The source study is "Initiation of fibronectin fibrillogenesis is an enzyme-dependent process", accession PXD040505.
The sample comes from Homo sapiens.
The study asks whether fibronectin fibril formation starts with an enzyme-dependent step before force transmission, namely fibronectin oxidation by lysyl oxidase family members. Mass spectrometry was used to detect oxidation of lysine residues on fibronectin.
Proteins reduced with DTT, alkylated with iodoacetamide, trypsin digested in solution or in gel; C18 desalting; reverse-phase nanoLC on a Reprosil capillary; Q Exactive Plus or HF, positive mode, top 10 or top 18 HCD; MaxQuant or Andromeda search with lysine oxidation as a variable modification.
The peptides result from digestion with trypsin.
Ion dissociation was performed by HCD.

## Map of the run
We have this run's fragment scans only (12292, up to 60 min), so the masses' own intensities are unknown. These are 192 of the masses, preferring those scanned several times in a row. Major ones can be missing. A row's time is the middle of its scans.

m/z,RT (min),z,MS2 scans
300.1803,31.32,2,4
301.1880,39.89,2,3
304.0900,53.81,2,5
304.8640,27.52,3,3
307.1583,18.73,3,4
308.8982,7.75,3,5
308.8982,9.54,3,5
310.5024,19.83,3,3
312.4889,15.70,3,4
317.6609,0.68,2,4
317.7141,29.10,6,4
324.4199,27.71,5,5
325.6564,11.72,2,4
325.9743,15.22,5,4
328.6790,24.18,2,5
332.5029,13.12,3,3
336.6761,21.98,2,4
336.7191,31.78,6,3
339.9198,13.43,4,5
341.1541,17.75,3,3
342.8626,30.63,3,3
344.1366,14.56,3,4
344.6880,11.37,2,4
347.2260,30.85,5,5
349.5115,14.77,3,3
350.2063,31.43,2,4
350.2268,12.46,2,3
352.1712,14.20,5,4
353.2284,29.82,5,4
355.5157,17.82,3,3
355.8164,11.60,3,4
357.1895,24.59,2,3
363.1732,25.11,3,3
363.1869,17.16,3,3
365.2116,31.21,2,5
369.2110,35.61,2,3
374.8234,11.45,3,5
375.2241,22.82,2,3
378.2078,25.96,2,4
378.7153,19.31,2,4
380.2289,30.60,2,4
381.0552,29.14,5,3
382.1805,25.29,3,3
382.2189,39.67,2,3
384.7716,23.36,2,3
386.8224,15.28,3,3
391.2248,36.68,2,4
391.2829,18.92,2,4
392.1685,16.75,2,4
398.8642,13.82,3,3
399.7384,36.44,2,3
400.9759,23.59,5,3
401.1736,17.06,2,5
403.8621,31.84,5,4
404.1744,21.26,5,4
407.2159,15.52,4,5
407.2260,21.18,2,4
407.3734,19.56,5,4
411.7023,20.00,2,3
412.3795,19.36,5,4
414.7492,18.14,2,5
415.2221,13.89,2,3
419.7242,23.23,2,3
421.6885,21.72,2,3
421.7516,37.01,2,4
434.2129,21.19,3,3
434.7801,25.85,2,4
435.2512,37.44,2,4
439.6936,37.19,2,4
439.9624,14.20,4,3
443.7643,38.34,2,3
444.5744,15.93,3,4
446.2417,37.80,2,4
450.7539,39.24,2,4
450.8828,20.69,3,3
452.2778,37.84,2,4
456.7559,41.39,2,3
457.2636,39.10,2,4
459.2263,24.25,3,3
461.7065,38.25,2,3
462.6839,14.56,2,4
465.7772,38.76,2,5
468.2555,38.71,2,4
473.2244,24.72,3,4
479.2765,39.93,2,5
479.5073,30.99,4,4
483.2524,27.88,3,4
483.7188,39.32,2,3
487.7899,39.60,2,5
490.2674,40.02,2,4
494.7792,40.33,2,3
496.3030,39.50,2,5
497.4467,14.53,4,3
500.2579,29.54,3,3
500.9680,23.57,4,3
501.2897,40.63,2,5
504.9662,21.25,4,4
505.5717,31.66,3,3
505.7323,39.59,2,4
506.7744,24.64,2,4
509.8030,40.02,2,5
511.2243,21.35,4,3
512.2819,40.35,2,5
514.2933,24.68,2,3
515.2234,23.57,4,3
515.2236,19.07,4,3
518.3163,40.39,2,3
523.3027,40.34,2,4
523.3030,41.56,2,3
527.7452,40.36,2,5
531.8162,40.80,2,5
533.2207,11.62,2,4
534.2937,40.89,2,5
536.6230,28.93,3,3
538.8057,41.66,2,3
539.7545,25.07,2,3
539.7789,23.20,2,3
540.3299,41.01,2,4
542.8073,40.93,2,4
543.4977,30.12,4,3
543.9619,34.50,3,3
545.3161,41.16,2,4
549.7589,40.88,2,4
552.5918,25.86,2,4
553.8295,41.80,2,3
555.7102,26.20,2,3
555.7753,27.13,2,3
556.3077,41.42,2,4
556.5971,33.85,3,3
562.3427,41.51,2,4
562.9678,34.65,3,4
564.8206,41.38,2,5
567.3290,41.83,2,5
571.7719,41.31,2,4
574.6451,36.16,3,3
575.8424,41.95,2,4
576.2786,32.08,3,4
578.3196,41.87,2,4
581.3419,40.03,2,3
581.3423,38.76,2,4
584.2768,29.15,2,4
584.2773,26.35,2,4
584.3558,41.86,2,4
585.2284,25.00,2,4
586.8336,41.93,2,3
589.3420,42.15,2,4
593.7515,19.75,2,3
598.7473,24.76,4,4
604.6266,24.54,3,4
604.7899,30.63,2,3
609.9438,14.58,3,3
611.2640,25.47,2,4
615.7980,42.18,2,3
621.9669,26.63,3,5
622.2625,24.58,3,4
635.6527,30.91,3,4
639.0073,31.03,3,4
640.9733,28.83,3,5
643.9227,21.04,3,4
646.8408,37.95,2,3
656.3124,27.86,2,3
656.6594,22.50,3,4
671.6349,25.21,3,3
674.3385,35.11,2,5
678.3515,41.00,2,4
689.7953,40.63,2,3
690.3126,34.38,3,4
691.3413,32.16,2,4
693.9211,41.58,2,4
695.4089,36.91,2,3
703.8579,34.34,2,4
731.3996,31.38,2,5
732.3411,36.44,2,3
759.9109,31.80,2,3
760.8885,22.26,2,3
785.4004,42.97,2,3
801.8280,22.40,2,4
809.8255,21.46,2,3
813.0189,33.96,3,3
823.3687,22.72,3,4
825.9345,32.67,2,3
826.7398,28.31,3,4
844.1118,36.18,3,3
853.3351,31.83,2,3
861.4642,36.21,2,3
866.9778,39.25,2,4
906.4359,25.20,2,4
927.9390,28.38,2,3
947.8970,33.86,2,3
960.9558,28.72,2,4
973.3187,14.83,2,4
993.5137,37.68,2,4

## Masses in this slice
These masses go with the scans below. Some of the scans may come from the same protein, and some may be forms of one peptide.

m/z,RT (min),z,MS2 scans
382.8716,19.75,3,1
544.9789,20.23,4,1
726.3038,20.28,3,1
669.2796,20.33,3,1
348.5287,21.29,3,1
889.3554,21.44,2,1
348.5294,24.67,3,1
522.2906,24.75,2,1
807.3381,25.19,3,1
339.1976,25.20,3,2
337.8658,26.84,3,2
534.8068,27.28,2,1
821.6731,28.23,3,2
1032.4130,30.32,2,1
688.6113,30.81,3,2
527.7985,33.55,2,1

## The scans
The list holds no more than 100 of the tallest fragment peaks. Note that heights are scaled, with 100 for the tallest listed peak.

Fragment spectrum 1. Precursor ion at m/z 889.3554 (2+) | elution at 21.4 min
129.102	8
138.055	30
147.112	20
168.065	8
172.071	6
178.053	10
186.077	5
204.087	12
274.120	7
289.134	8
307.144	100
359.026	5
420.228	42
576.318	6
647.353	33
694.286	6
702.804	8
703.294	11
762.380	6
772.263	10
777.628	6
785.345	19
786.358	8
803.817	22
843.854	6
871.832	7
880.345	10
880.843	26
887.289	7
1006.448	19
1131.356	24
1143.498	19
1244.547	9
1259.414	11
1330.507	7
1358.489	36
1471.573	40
Candidates, best first:
1. GNSDC[Carbamidomethyl]THDEDAGVIC[Carbamidomethyl]K (0.99)
From: Lysyl oxidase homolog 3 (LOXL3, P58215)
Marked peaks:
mz,ion
129.102,y1-18
147.112,y1
172.071,b2
274.120,IC[Carbamidomethyl] internal
289.134,y2-18
307.144,y2
420.228,y3
576.318,y5
647.353,y6
694.286,y12-17^2+
702.804,y12^2+
762.380,y7
772.263,b7
803.817,y14^2+
880.345,precursor-18^2+
880.843,precursor-17^2+
887.289,b8
1006.448,y9
1131.356,b10
1143.498,y10
1244.547,y11
1259.414,b12
1358.489,b13
1471.573,b14

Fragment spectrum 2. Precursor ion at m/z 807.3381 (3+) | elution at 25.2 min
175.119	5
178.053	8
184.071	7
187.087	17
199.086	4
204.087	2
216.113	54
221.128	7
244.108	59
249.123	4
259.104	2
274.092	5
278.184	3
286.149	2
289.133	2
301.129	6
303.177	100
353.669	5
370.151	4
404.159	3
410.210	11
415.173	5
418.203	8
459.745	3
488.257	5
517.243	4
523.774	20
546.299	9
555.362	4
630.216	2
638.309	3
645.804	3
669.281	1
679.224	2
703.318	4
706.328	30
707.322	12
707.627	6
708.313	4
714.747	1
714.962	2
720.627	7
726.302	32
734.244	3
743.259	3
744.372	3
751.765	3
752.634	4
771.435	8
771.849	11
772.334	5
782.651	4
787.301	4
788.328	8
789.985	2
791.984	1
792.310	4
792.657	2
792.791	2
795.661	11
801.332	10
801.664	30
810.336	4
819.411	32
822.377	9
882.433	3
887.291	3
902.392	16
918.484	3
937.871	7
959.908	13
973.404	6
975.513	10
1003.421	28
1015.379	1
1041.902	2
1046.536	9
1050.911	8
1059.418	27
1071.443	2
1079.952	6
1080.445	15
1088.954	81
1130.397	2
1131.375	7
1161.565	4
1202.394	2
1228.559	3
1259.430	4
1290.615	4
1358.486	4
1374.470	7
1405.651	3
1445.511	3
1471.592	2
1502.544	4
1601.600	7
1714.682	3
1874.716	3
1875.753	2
Candidates, best first:
1. GWGNSDC[Carbamidomethyl]THDEDAGVIC[Carbamidomethyl]KDQR (0.99)
From: Lysyl oxidase homolog 3 (LOXL3, P58215)
Marked peaks:
mz,ion
175.119,y1
216.113,a2
244.108,b2
259.104,GNS internal
286.149,y2-17
289.133,C[Carbamidomethyl]K internal
301.129,b3
303.177,y2
353.669,y5^2+
404.159,C[Carbamidomethyl]KD internal
410.210,y6^2+
415.173,b4
418.203,y3
459.745,y7^2+
488.257,y8^2+
517.243,IC[Carbamidomethyl]KD internal
523.774,y9^2+
546.299,y4
630.216,b11^2+
645.804,y11^2+
679.224,b12-17^2+
703.318,y12^2+
706.328,y5
714.747,b13-17^2+
726.302,y19^3+
743.259,b14-17^2+
751.765,b14^2+
771.849,y13^2+
788.328,y20^3+
792.791,b15-17^2+
801.332,precursor-18^3+
801.664,precursor-17^3+
819.411,y6
822.377,y14^2+
902.392,y15^2+
918.484,y7
937.871,b17^2+
959.908,y16^2+
975.513,y8
1003.421,y17^2+
1015.379,b9
1046.536,y9
1050.911,b19-17^2+
1059.418,b19^2+
1079.952,y19-18^2+
1080.445,y19-17^2+
1088.954,y19^2+
1130.397,b10
1161.565,y10
1259.430,b11
1290.615,y11
1374.470,b12
1405.651,y12
1445.511,b13
1502.544,b14
1601.600,b15
1714.682,b16
1874.716,b17

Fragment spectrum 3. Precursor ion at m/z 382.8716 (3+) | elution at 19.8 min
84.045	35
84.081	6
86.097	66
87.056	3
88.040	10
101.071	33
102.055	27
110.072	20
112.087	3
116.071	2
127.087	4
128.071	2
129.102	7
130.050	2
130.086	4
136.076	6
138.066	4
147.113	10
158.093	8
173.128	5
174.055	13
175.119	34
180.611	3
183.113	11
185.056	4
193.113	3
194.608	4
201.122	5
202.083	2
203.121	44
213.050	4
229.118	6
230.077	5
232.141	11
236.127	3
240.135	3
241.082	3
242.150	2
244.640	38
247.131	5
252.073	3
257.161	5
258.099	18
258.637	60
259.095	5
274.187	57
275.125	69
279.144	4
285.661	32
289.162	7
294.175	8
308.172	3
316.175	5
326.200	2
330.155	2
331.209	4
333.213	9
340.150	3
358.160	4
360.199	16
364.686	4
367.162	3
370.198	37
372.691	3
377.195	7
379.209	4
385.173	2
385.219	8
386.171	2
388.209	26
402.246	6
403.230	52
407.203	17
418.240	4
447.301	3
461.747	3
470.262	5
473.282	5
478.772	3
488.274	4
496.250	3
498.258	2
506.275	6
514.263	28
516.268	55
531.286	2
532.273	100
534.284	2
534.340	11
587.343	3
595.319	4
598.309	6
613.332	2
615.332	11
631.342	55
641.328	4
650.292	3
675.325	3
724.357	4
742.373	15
Candidates, best first:
1. HHLQVEEVR (0.99)
From: Lysyl oxidase homolog 3 (LOXL3, P58215)
Marked peaks:
mz,ion
84.045,imm(E-18)
86.097,imm(L/I)
101.071,imm(Q)
102.055,imm(E)
110.072,imm(H)
112.087,imm(R-17)
138.066,b2^2+
158.093,y1-17
175.119,y1
193.113,y3-18^2+
194.608,b3^2+
201.122,VE-28 internal
229.118,VE internal
241.082,EE-18 internal
242.150,LQ internal
247.131,a2
257.161,y2-17
258.637,b4^2+
259.095,EE internal
274.187,y2
275.125,b2
308.172,b5^2+
316.175,y5^2+
340.150,VEE-18 internal
358.160,VEE internal
370.198,b3-18
372.691,b6^2+
377.195,precursor-17^3+
379.209,HLQ internal
385.219,y3-18
388.209,b3
403.230,y3
470.262,LQVE internal
488.274,a4
498.258,b4-18
514.263,y4-18
516.268,b4
532.273,y4
587.343,a5
598.309,b5-17
613.332,y5-18
615.332,b5
631.342,y5
742.373,y6-17

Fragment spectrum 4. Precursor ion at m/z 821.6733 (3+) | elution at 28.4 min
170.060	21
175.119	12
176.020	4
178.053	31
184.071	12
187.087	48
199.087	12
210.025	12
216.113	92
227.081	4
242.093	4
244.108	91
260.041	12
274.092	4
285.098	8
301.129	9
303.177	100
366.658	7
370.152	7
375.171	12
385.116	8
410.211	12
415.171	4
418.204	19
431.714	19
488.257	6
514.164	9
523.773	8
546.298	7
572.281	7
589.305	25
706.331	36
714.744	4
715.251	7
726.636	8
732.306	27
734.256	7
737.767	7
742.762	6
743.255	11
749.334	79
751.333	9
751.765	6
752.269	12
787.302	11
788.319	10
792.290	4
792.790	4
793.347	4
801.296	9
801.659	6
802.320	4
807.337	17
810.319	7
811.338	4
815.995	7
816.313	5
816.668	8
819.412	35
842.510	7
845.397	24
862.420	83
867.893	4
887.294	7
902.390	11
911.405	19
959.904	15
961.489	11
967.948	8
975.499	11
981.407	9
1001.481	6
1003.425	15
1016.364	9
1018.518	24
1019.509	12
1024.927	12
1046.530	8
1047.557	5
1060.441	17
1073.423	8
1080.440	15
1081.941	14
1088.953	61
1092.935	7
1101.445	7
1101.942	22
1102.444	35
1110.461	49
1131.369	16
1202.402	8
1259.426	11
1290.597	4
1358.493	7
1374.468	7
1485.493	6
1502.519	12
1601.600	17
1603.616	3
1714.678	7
Against scan 2, the neutral mass is about 43.01 Da heavier. Recurring here: that scan's b12, b14, b14^2+, b15, b16, y1, y2 and y3. Shifted by that mass, divided by the ion's charge: scan 2's y4 to 589.305, y5 to 749.334, y5^2+ to 375.171, y6 to 862.420, y6^2+ to 431.714.
Candidates, best first:
1. GWGNSDC[Carbamidomethyl]THDEDAGVIC[Carbamidomethyl]K[Carbamyl]DQR (0.90)
From: Lysyl oxidase homolog 3 (LOXL3, P58215)
Marked peaks:
mz,ion
175.119,y1
216.113,a2
244.108,b2
301.129,b3
303.177,y2
366.658,y5-17^2+
375.171,y5^2+
415.171,b4
418.204,y3
431.714,y6^2+
572.281,y4-17
589.305,y4
714.744,b13-17^2+
732.306,y5-17
742.762,b14-18^2+
743.255,b14-17^2+
749.334,y5
751.765,b14^2+
792.290,b15-18^2+
792.790,b15-17^2+
793.347,y13^2+
801.296,b15^2+
815.995,precursor-17^3+
845.397,y6-17
862.420,y6
961.489,y7
981.407,y16^2+
1001.481,y8-17
1018.518,y8
1024.927,y17^2+
1073.423,y18-17^2+
1081.941,y18^2+
1101.445,y19-18^2+
1101.942,y19-17^2+
1102.444,y19-17^2+ isotope
1110.461,y19^2+
1259.426,b11
1374.468,b12
1485.493,b14-17
1502.519,b14
1601.600,b15
1714.678,b16

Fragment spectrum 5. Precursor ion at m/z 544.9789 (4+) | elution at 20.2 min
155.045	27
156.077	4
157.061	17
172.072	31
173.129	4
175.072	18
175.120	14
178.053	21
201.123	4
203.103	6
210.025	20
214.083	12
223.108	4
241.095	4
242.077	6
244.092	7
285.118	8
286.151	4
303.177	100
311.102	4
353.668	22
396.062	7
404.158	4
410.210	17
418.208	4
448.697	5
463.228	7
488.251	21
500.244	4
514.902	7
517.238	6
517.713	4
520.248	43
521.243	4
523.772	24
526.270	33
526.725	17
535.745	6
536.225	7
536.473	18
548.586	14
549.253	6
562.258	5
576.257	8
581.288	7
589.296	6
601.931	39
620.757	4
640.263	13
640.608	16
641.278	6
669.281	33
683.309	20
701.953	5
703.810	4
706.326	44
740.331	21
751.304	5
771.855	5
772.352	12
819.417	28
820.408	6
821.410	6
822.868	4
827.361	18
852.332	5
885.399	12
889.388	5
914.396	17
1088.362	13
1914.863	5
Compared with scan 2, the neutral mass is about 243.11 Da lighter. Shared peaks include that scan's y3, y5, y5^2+, y6, y6^2+, y8^2+, y9^2+ and y13^2+. Moved by the same mass: scan 2's b4 to 172.072 (b2 here).
Candidates, best first:
1. GNSDC[Carbamidomethyl]THDEDAGVIC[Carbamidomethyl]KDQR (0.99)
From: Lysyl oxidase homolog 3 (LOXL3, P58215)
Marked peaks:
mz,ion
155.045,b2-17
172.072,b2
175.120,y1
241.095,b3-18
242.077,b3-17
244.092,DQ internal
286.151,y2-17
303.177,y2
353.668,y5^2+
404.158,C[Carbamidomethyl]KD internal
410.210,y6^2+
418.208,y3
488.251,y8^2+
514.902,y13^3+
523.772,y9^2+
548.586,y14^3+
581.288,y10^2+
601.931,y15^3+
640.263,y16^3+
669.281,y17^3+
706.326,y5
771.855,y13^2+
819.417,y6

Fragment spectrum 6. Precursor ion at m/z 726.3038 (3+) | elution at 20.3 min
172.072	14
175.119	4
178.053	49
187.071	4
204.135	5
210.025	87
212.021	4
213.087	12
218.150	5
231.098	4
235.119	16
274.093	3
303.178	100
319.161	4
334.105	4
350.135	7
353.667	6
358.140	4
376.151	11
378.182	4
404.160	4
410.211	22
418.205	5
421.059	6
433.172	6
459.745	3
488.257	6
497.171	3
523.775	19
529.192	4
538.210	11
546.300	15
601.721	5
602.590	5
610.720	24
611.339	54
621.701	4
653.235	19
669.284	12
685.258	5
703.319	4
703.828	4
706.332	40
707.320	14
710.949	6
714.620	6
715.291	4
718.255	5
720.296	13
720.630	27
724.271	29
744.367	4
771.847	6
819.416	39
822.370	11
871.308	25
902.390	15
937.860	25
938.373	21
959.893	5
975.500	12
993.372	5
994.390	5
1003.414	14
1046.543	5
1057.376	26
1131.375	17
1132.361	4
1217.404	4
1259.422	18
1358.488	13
The same neutral mass as scan 5, in a different charge state and at about the same time. The peaks in common include scan 5's y5, y5^2+, y6, y6^2+, y8^2+, y9^2+, y13^2+ and y17^3+.
Candidates, best first:
1. GNSDC[Carbamidomethyl]THDEDAGVIC[Carbamidomethyl]KDQR (0.99)
From: Lysyl oxidase homolog 3 (LOXL3, P58215)
Marked peaks:
mz,ion
172.072,b2
175.119,y1
187.071,DA internal
303.178,y2
353.667,y5^2+
404.160,C[Carbamidomethyl]KD internal
410.211,y6^2+
418.205,y3
459.745,y7^2+
488.257,y8^2+
523.775,y9^2+
546.300,y4
621.701,b12-17^2+
669.284,y17^3+
703.319,y12^2+
706.332,y5
720.296,precursor-18^3+
720.630,precursor-17^3+
771.847,y13^2+
819.416,y6
822.370,y14^2+
902.390,y15^2+
937.860,b17^2+
959.893,y16^2+
975.500,y8
993.372,b18-17^2+
1003.414,y17^2+
1046.543,y9
1131.375,b10
1259.422,b12
1358.488,b13

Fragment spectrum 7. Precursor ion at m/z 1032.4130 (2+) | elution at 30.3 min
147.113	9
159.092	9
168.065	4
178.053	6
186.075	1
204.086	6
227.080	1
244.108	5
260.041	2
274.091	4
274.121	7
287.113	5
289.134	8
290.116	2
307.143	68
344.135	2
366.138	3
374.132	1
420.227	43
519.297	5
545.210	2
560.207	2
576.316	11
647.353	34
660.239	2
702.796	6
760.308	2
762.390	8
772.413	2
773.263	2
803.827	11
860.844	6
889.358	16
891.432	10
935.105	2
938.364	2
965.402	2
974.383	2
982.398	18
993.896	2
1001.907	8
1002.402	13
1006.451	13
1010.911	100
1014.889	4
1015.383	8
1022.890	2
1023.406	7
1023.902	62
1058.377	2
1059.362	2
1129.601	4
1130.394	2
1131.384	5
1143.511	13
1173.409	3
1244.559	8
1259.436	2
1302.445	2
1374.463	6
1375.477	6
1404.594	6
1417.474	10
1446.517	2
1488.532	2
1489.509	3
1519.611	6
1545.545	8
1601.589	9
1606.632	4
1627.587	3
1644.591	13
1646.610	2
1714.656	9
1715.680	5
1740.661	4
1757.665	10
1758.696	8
Against scan 1, the neutral mass is about 286.12 Da heavier. The peaks in common include that scan's y5, y6, y7, y9, y10, y11, y12^2+ and y14^2+. Shifted by that mass: scan 1's b7 to 1058.377 (b9 here), b8 to 1173.409 (b10 here), b10 to 1417.474 (b12 here), b12 to 1545.545 (b14 here), b13 to 1644.591 (b15 here).
Candidates, best first:
1. [Carbamyl]-GWGNSDC[Carbamidomethyl]THDEDAGVIC[Carbamidomethyl]K (0.80)
2. something else (0.20)
From: Lysyl oxidase homolog 3 (LOXL3, P58215), if the peptide is right
Marked peaks:
mz,ion
147.113,y1
159.092,imm(W)
244.108,WG internal
274.121,IC[Carbamidomethyl] internal
287.113,b2
289.134,y2-18
290.116,y2-17
307.143,y2
344.135,b3
374.132,GNSD internal
420.227,y3
519.297,y4
545.210,b5
576.316,y5
647.353,y6
660.239,b6
702.796,y12^2+
760.308,y13^2+
762.390,y7
773.263,b14^2+
803.827,y14^2+
860.844,y15^2+
889.358,y16^2+
891.432,y8
982.398,y17^2+
1006.451,y9
1023.406,precursor-18^2+
1023.902,precursor-17^2+
1058.377,b9
1143.511,y10
1173.409,b10
1244.559,y11
1302.445,b11
1404.594,y12
1417.474,b12
1519.611,y13
1545.545,b14
1606.632,y14
1627.587,b15-17
1644.591,b15
1740.661,b16-17
1757.665,b16

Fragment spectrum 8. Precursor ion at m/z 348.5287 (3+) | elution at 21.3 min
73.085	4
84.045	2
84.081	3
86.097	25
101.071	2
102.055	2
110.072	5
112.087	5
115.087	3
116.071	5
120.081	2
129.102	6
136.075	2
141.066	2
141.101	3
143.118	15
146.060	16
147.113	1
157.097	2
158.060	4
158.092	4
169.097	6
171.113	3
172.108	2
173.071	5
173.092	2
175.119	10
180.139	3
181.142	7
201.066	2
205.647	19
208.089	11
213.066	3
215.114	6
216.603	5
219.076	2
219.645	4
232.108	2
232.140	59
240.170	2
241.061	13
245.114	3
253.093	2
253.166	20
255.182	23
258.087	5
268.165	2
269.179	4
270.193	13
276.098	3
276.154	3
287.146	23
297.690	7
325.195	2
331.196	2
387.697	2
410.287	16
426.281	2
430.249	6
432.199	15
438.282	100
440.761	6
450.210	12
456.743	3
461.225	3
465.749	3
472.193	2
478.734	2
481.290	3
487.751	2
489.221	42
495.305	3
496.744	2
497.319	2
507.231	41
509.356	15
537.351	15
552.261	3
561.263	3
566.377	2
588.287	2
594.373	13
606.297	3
Candidates, best first:
1. IRPAVGW[Dioxidation]GR (0.90)
From: Lysyl oxidase homolog 3 (LOXL3, P58215)
Marked peaks:
mz,ion
86.097,imm(L/I)
112.087,imm(R-17)
129.102,VG-28 internal
141.101,PA-28 internal
143.118,AV-28 internal
157.097,VG internal
158.092,y1-17
169.097,PA internal
171.113,AV internal
175.119,y1
215.114,y2-17
219.645,b4^2+
232.140,y2
253.166,b2-17
268.165,PAV internal
269.179,b5^2+
270.193,b2
276.098,GW[Dioxidation] internal
297.690,b6^2+
387.697,y7^2+
410.287,a4
432.199,y3-18
438.282,b4
450.210,y3
465.749,y8^2+
489.221,y4-18
507.231,y4
509.356,a5
537.351,b5
566.377,a6
594.373,b6
606.297,y5

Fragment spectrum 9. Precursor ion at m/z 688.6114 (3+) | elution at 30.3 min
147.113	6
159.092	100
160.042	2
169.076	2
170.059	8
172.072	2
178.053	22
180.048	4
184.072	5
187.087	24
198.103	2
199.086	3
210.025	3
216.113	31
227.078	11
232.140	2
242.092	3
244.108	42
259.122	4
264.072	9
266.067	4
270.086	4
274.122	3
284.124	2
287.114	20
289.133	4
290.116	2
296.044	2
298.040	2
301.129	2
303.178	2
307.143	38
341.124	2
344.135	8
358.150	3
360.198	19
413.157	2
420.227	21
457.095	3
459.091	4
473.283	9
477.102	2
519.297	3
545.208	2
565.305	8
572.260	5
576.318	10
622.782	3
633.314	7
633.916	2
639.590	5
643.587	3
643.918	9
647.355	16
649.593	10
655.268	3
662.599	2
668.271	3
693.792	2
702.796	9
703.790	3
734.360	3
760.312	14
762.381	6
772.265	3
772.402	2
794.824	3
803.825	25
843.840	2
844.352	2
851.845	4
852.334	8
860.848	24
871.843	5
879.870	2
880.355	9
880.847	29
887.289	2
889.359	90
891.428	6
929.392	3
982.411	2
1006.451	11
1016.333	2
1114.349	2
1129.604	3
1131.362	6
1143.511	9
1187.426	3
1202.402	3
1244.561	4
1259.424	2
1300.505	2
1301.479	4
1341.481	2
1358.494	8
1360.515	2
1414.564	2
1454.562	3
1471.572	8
Relative to scan 1, the neutral mass is about 286.12 Da heavier. Recurring here: that scan's y5, y6, y7, y9, y10, y11, y12^2+ and y14^2+.
Candidates, best first:
1. [Carbamyl]-GWGNSDC[Carbamidomethyl]THDEDAGVIC[Carbamidomethyl]K (0.80)
2. something else (0.20)
From: Lysyl oxidase homolog 3 (LOXL3, P58215), if the peptide is right
Marked peaks:
mz,ion
147.113,y1
159.092,imm(W)
172.072,GN internal
216.113,WG-28 internal
244.108,WG internal
259.122,a2
274.122,IC[Carbamidomethyl] internal
287.114,b2
289.133,y2-18
290.116,y2-17
307.143,y2
344.135,b3
358.150,WGN internal
420.227,y3
519.297,y4
545.208,b5
572.260,y10^2+
576.318,y5
622.782,y11^2+
647.355,y6
655.268,y17^3+
693.792,y12-18^2+
702.796,y12^2+
760.312,y13^2+
762.381,y7
794.824,y14-18^2+
803.825,y14^2+
851.845,y15-18^2+
852.334,y15-17^2+
860.848,y15^2+
880.355,y16-18^2+
880.847,y16-17^2+
889.359,y16^2+
891.428,y8
1006.451,y9
1143.511,y10
1244.561,y11

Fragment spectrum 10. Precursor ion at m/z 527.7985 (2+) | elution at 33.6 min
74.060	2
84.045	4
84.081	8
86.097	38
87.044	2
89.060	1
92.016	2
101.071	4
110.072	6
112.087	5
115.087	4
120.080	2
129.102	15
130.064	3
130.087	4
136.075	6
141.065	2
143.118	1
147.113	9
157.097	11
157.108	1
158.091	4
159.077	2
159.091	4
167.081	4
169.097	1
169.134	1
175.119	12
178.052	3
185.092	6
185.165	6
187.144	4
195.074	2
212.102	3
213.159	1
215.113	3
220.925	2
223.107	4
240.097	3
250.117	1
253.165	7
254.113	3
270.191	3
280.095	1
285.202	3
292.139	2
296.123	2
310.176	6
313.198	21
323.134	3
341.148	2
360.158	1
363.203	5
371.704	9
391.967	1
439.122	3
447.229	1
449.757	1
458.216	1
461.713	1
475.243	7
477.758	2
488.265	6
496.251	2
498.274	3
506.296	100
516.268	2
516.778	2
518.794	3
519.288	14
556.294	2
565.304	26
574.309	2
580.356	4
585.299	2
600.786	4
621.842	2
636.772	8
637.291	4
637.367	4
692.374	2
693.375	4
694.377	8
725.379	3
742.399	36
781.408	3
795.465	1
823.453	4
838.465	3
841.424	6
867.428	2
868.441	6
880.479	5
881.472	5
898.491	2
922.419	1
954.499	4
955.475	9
Candidates, best first:
1. [Carbamyl]-IRPAVGWGR (0.80)
2. something else (0.20)
From: Lysyl oxidase homolog 3 (LOXL3, P58215), if the peptide is right
Marked peaks:
mz,ion
86.097,imm(L/I)
112.087,imm(R-17)
129.102,a1
157.097,b1
157.108,y1-18
158.091,y1-17
159.091,imm(W)
175.119,y1
215.113,y2-17
285.202,a2
313.198,b2
371.704,y7^2+
449.757,y8^2+
458.216,y4-17
475.243,y4
518.794,precursor-18^2+
519.288,precursor-17^2+
574.309,y5
580.356,b5
725.379,y7-17
742.399,y7
795.465,a7
823.453,b7
880.479,b8
881.472,y8-17
898.491,y8

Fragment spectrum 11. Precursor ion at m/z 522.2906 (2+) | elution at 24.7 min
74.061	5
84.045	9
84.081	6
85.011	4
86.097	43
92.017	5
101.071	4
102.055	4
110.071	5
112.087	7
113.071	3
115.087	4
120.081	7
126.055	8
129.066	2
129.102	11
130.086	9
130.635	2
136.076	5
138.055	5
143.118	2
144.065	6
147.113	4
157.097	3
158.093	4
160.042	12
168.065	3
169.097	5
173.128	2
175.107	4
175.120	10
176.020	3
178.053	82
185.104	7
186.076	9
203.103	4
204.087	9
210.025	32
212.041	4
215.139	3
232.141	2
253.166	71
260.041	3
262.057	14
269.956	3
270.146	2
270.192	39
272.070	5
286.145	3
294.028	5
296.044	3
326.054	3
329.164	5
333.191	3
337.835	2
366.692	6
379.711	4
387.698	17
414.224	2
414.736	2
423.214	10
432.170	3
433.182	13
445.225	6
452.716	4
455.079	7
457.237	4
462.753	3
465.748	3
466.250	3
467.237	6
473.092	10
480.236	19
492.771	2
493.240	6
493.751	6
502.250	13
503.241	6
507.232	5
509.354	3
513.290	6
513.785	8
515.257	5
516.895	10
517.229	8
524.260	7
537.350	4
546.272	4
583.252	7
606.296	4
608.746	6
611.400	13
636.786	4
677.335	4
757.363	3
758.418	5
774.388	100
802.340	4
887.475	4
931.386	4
Same neutral mass as scan 8, at another charge, but 3 min later. Shared peaks include that scan's b2, b5, y1, y2, y4, y5, y7^2+ and y8^2+.
Candidates, best first:
1. IRPAVGW[Dioxidation]GR (0.90)
From: Lysyl oxidase homolog 3 (LOXL3, P58215)
Marked peaks:
mz,ion
86.097,imm(L/I)
112.087,imm(R-17)
158.093,y1-17
175.120,y1
232.141,y2
253.166,b2-17
270.192,b2
387.698,y7^2+
433.182,y3-17
457.237,y8-17^2+
465.748,y8^2+
466.250,y8^2+ isotope
507.232,y4
509.354,a5
513.290,precursor-18^2+
537.350,b5
606.296,y5
677.335,y6
757.363,y7-17
774.388,y7

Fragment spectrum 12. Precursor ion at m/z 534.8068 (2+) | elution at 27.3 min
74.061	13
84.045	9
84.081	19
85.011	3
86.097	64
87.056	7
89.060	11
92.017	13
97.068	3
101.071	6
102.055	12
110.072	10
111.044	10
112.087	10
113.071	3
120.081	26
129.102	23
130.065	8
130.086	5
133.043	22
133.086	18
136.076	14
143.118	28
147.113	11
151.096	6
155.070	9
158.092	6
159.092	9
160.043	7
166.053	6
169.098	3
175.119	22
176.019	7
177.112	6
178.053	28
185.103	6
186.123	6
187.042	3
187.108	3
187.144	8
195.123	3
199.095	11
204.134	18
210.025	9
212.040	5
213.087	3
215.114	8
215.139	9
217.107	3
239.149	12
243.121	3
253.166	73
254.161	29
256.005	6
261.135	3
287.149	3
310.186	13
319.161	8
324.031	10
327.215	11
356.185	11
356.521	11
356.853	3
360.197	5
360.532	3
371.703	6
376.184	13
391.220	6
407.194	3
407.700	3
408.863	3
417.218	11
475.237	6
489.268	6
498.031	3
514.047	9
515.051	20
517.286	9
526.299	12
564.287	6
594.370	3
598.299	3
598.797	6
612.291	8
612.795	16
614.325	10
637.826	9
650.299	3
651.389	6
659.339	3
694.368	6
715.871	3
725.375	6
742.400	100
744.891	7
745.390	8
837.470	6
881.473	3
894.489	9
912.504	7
Candidates, best first:
1. [Carbamidomethyl]-IRPAVGWGR (0.35)
2. something else (0.65)
From: Lysyl oxidase homolog 3 (LOXL3, P58215), if the peptide is right
Marked peaks:
mz,ion
86.097,imm(L/I)
112.087,imm(R-17)
143.118,a1
158.092,y1-17
159.092,imm(W)
175.119,y1
215.114,y2-17
239.149,b4-18^2+
310.186,b2-17
327.215,b2
371.703,y7^2+
475.237,y4
526.299,precursor-17^2+
594.370,b5
651.389,b6
725.375,y7-17
742.400,y7
837.470,b7
881.473,y8-17
894.489,b8

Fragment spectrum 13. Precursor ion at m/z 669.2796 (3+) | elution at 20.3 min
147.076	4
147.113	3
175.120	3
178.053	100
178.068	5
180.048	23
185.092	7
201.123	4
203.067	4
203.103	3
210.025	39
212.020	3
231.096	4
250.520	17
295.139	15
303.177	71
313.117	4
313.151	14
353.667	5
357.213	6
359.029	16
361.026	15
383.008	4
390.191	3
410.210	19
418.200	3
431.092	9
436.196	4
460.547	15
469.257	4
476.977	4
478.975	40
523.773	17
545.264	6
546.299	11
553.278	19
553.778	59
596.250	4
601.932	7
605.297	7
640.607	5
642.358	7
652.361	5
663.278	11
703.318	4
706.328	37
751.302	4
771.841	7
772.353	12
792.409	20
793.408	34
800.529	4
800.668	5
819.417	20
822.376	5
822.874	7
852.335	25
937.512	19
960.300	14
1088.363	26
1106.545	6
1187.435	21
Compared with scan 5, the neutral mass is about 171.07 Da lighter. Recurring here: scan 5's y3, y5, y5^2+, y6, y6^2+, y9^2+, y13^2+ and y15^3+.
Candidates, best first:
1. SDC[Carbamidomethyl]THDEDAGVIC[Carbamidomethyl]KDQR (0.99)
From: Lysyl oxidase homolog 3 (LOXL3, P58215)
Marked peaks:
mz,ion
175.120,y1
203.067,b2
303.177,y2
353.667,y5^2+
410.210,y6^2+
418.200,y3
523.773,y9^2+
546.299,y4
601.932,y15^3+
663.278,precursor-18^3+
703.318,y12^2+
706.328,y5
771.841,y13^2+
819.417,y6
822.376,y14^2+
822.874,y14^2+ isotope
852.335,b15^2+
960.300,b8
1088.363,b10
1187.435,b11

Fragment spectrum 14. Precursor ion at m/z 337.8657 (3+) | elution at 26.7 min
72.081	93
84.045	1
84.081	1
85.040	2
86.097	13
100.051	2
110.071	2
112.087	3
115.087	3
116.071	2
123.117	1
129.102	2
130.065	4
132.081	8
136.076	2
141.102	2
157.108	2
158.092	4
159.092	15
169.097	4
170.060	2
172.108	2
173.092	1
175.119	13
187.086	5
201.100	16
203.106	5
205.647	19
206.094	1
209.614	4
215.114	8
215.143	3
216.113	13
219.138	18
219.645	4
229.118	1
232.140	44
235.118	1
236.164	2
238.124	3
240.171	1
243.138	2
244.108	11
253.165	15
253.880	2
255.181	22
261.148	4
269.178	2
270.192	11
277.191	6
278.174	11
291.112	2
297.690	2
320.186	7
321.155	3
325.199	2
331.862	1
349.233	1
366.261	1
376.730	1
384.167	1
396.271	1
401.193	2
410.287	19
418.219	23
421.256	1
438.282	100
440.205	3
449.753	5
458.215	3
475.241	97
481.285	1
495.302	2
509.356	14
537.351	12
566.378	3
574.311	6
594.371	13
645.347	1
Against scan 8, this peptide measures about 31.99 Da lighter. Shared peaks include that scan's b4, b4^2+, b5, b5^2+, b6, b6^2+, y1 and y2. Moved by the same mass, divided by the ion's charge: scan 8's y3 to 418.219, y4 to 475.241, y5 to 574.311, y8^2+ to 449.753.
Candidates, best first:
1. IRPAVGWGR (0.99)
From: Lysyl oxidase homolog 3 (LOXL3, P58215)
Marked peaks:
mz,ion
72.081,imm(V)
86.097,imm(L/I)
112.087,imm(R-17)
141.102,PA-28 internal
157.108,y1-18
158.092,y1-17
159.092,imm(W)
169.097,PA internal
175.119,y1
201.100,y3-17^2+
209.614,y3^2+
215.114,y2-17
216.113,GW-28 internal
219.645,b4^2+
232.140,y2
238.124,y4^2+
244.108,GW internal
253.165,b2-17
269.178,b5^2+
270.192,b2
297.690,b6^2+
325.199,RPA internal
331.862,precursor-18^3+
349.233,b3-18
401.193,y3-17
410.287,a4
418.219,y3
421.256,b4-17
438.282,b4
449.753,y8^2+
458.215,y4-17
475.241,y4
509.356,a5
537.351,b5
566.378,a6
574.311,y5
594.371,b6
645.347,y6

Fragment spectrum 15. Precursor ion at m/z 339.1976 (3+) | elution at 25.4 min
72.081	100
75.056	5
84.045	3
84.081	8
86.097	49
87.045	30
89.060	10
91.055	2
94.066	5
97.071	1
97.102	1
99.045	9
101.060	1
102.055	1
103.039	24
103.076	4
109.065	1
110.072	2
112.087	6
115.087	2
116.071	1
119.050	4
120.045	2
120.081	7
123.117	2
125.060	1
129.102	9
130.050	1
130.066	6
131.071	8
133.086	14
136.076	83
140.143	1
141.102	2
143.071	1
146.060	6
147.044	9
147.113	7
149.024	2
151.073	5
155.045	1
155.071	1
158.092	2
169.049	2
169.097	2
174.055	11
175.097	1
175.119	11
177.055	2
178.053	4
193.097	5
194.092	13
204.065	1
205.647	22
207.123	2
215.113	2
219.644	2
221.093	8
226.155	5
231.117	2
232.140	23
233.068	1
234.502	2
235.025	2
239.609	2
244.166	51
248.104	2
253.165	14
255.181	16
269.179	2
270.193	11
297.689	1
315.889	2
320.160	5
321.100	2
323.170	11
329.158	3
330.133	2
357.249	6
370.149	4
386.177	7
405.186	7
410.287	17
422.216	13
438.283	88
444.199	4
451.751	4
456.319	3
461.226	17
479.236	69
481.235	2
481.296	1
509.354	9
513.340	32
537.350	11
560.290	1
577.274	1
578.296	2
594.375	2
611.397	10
Against scan 14, this peptide measures about 4.00 Da heavier. The peaks in common include scan 14's b4, b4^2+, b5, b5^2+, b6, b6^2+, y1 and y2. Moved by the same mass, divided by the ion's charge: scan 14's y3 to 422.216, y4 to 479.236, y8^2+ to 451.751.
Candidates, best first:
1. IRPAVGW[Trp->Kynurenin]GR (0.90)
From: Lysyl oxidase homolog 3 (LOXL3, P58215)
Marked peaks:
mz,ion
72.081,imm(V)
86.097,imm(L/I)
112.087,imm(R-17)
141.102,PA-28 internal
158.092,y1-17
169.097,PA internal
175.119,y1
215.113,y2-17
219.644,b4^2+
232.140,y2
248.104,GW[Trp->Kynurenin] internal
253.165,b2-17
269.179,b5^2+
270.193,b2
297.689,b6^2+
405.186,y3-17
410.287,a4
422.216,y3
438.283,b4
451.751,y8^2+
461.226,y4-18
479.236,y4
509.354,a5
537.350,b5
594.375,b6

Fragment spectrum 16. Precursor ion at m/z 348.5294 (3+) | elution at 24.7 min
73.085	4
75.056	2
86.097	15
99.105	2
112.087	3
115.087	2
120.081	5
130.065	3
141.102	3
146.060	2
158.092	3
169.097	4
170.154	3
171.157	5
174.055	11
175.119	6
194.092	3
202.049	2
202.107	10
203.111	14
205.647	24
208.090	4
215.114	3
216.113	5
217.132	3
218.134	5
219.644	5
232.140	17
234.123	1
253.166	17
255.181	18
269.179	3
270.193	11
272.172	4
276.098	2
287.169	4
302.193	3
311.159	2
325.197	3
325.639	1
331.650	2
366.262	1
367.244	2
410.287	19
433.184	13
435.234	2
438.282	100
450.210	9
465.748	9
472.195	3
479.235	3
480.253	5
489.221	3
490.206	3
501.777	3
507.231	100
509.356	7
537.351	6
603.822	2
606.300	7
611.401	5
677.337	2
The same neutral mass as scan 11, at another charge and at about the same time. Recurring here: scan 11's b2, b5, y1, y2, y4, y5, y6 and y8^2+.
Candidates, best first:
1. IRPAVGW[Dioxidation]GR (0.90)
From: Lysyl oxidase homolog 3 (LOXL3, P58215)
Marked peaks:
mz,ion
86.097,imm(L/I)
112.087,imm(R-17)
141.102,PA-28 internal
158.092,y1-17
169.097,PA internal
175.119,y1
215.114,y2-17
219.644,b4^2+
232.140,y2
253.166,b2-17
269.179,b5^2+
270.193,b2
276.098,GW[Dioxidation] internal
325.197,RPA internal
367.244,b3
410.287,a4
433.184,y3-17
435.234,b8^2+
438.282,b4
450.210,y3
465.748,y8^2+
489.221,y4-18
490.206,y4-17
507.231,y4
509.356,a5
537.351,b5
606.300,y5
677.337,y6

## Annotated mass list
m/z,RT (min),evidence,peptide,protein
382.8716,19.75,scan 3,HHLQVEEVR,LOXL3
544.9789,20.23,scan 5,GNSDC[Carbamidomethyl]THDEDAGVIC[Carbamidomethyl]KDQR,LOXL3
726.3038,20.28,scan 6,GNSDC[Carbamidomethyl]THDEDAGVIC[Carbamidomethyl]KDQR,LOXL3
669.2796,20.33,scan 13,SDC[Carbamidomethyl]THDEDAGVIC[Carbamidomethyl]KDQR,LOXL3
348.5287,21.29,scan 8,IRPAVGW[Dioxidation]GR,LOXL3
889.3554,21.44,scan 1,GNSDC[Carbamidomethyl]THDEDAGVIC[Carbamidomethyl]K,LOXL3
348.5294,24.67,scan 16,IRPAVGW[Dioxidation]GR,LOXL3
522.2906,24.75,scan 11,IRPAVGW[Dioxidation]GR,LOXL3
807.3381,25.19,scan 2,GWGNSDC[Carbamidomethyl]THDEDAGVIC[Carbamidomethyl]KDQR,LOXL3
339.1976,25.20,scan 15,IRPAVGW[Trp->Kynurenin]GR,LOXL3
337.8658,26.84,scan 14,IRPAVGWGR,LOXL3
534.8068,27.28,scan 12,[Carbamidomethyl]-IRPAVGWGR (only a guess),"LOXL3, if the peptide is right"
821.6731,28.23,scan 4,GWGNSDC[Carbamidomethyl]THDEDAGVIC[Carbamidomethyl]K[Carbamyl]DQR,LOXL3
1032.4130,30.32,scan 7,[Carbamyl]-GWGNSDC[Carbamidomethyl]THDEDAGVIC[Carbamidomethyl]K (uncertain),"LOXL3, if the peptide is right"
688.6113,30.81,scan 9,[Carbamyl]-GWGNSDC[Carbamidomethyl]THDEDAGVIC[Carbamidomethyl]K (uncertain),"LOXL3, if the peptide is right"
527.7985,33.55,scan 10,[Carbamyl]-IRPAVGWGR (uncertain),"LOXL3, if the peptide is right"

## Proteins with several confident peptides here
- Scans 1, 2, 3, 4, 5, 6, 8, 11, 13, 14, 15 and 16: 6 peptides of Lysyl oxidase homolog 3 (LOXL3, P58215). These scans cover residues 128-148 and 162-179 of its 753 residues. Scans 7, 9, 10 and 12 may belong here too.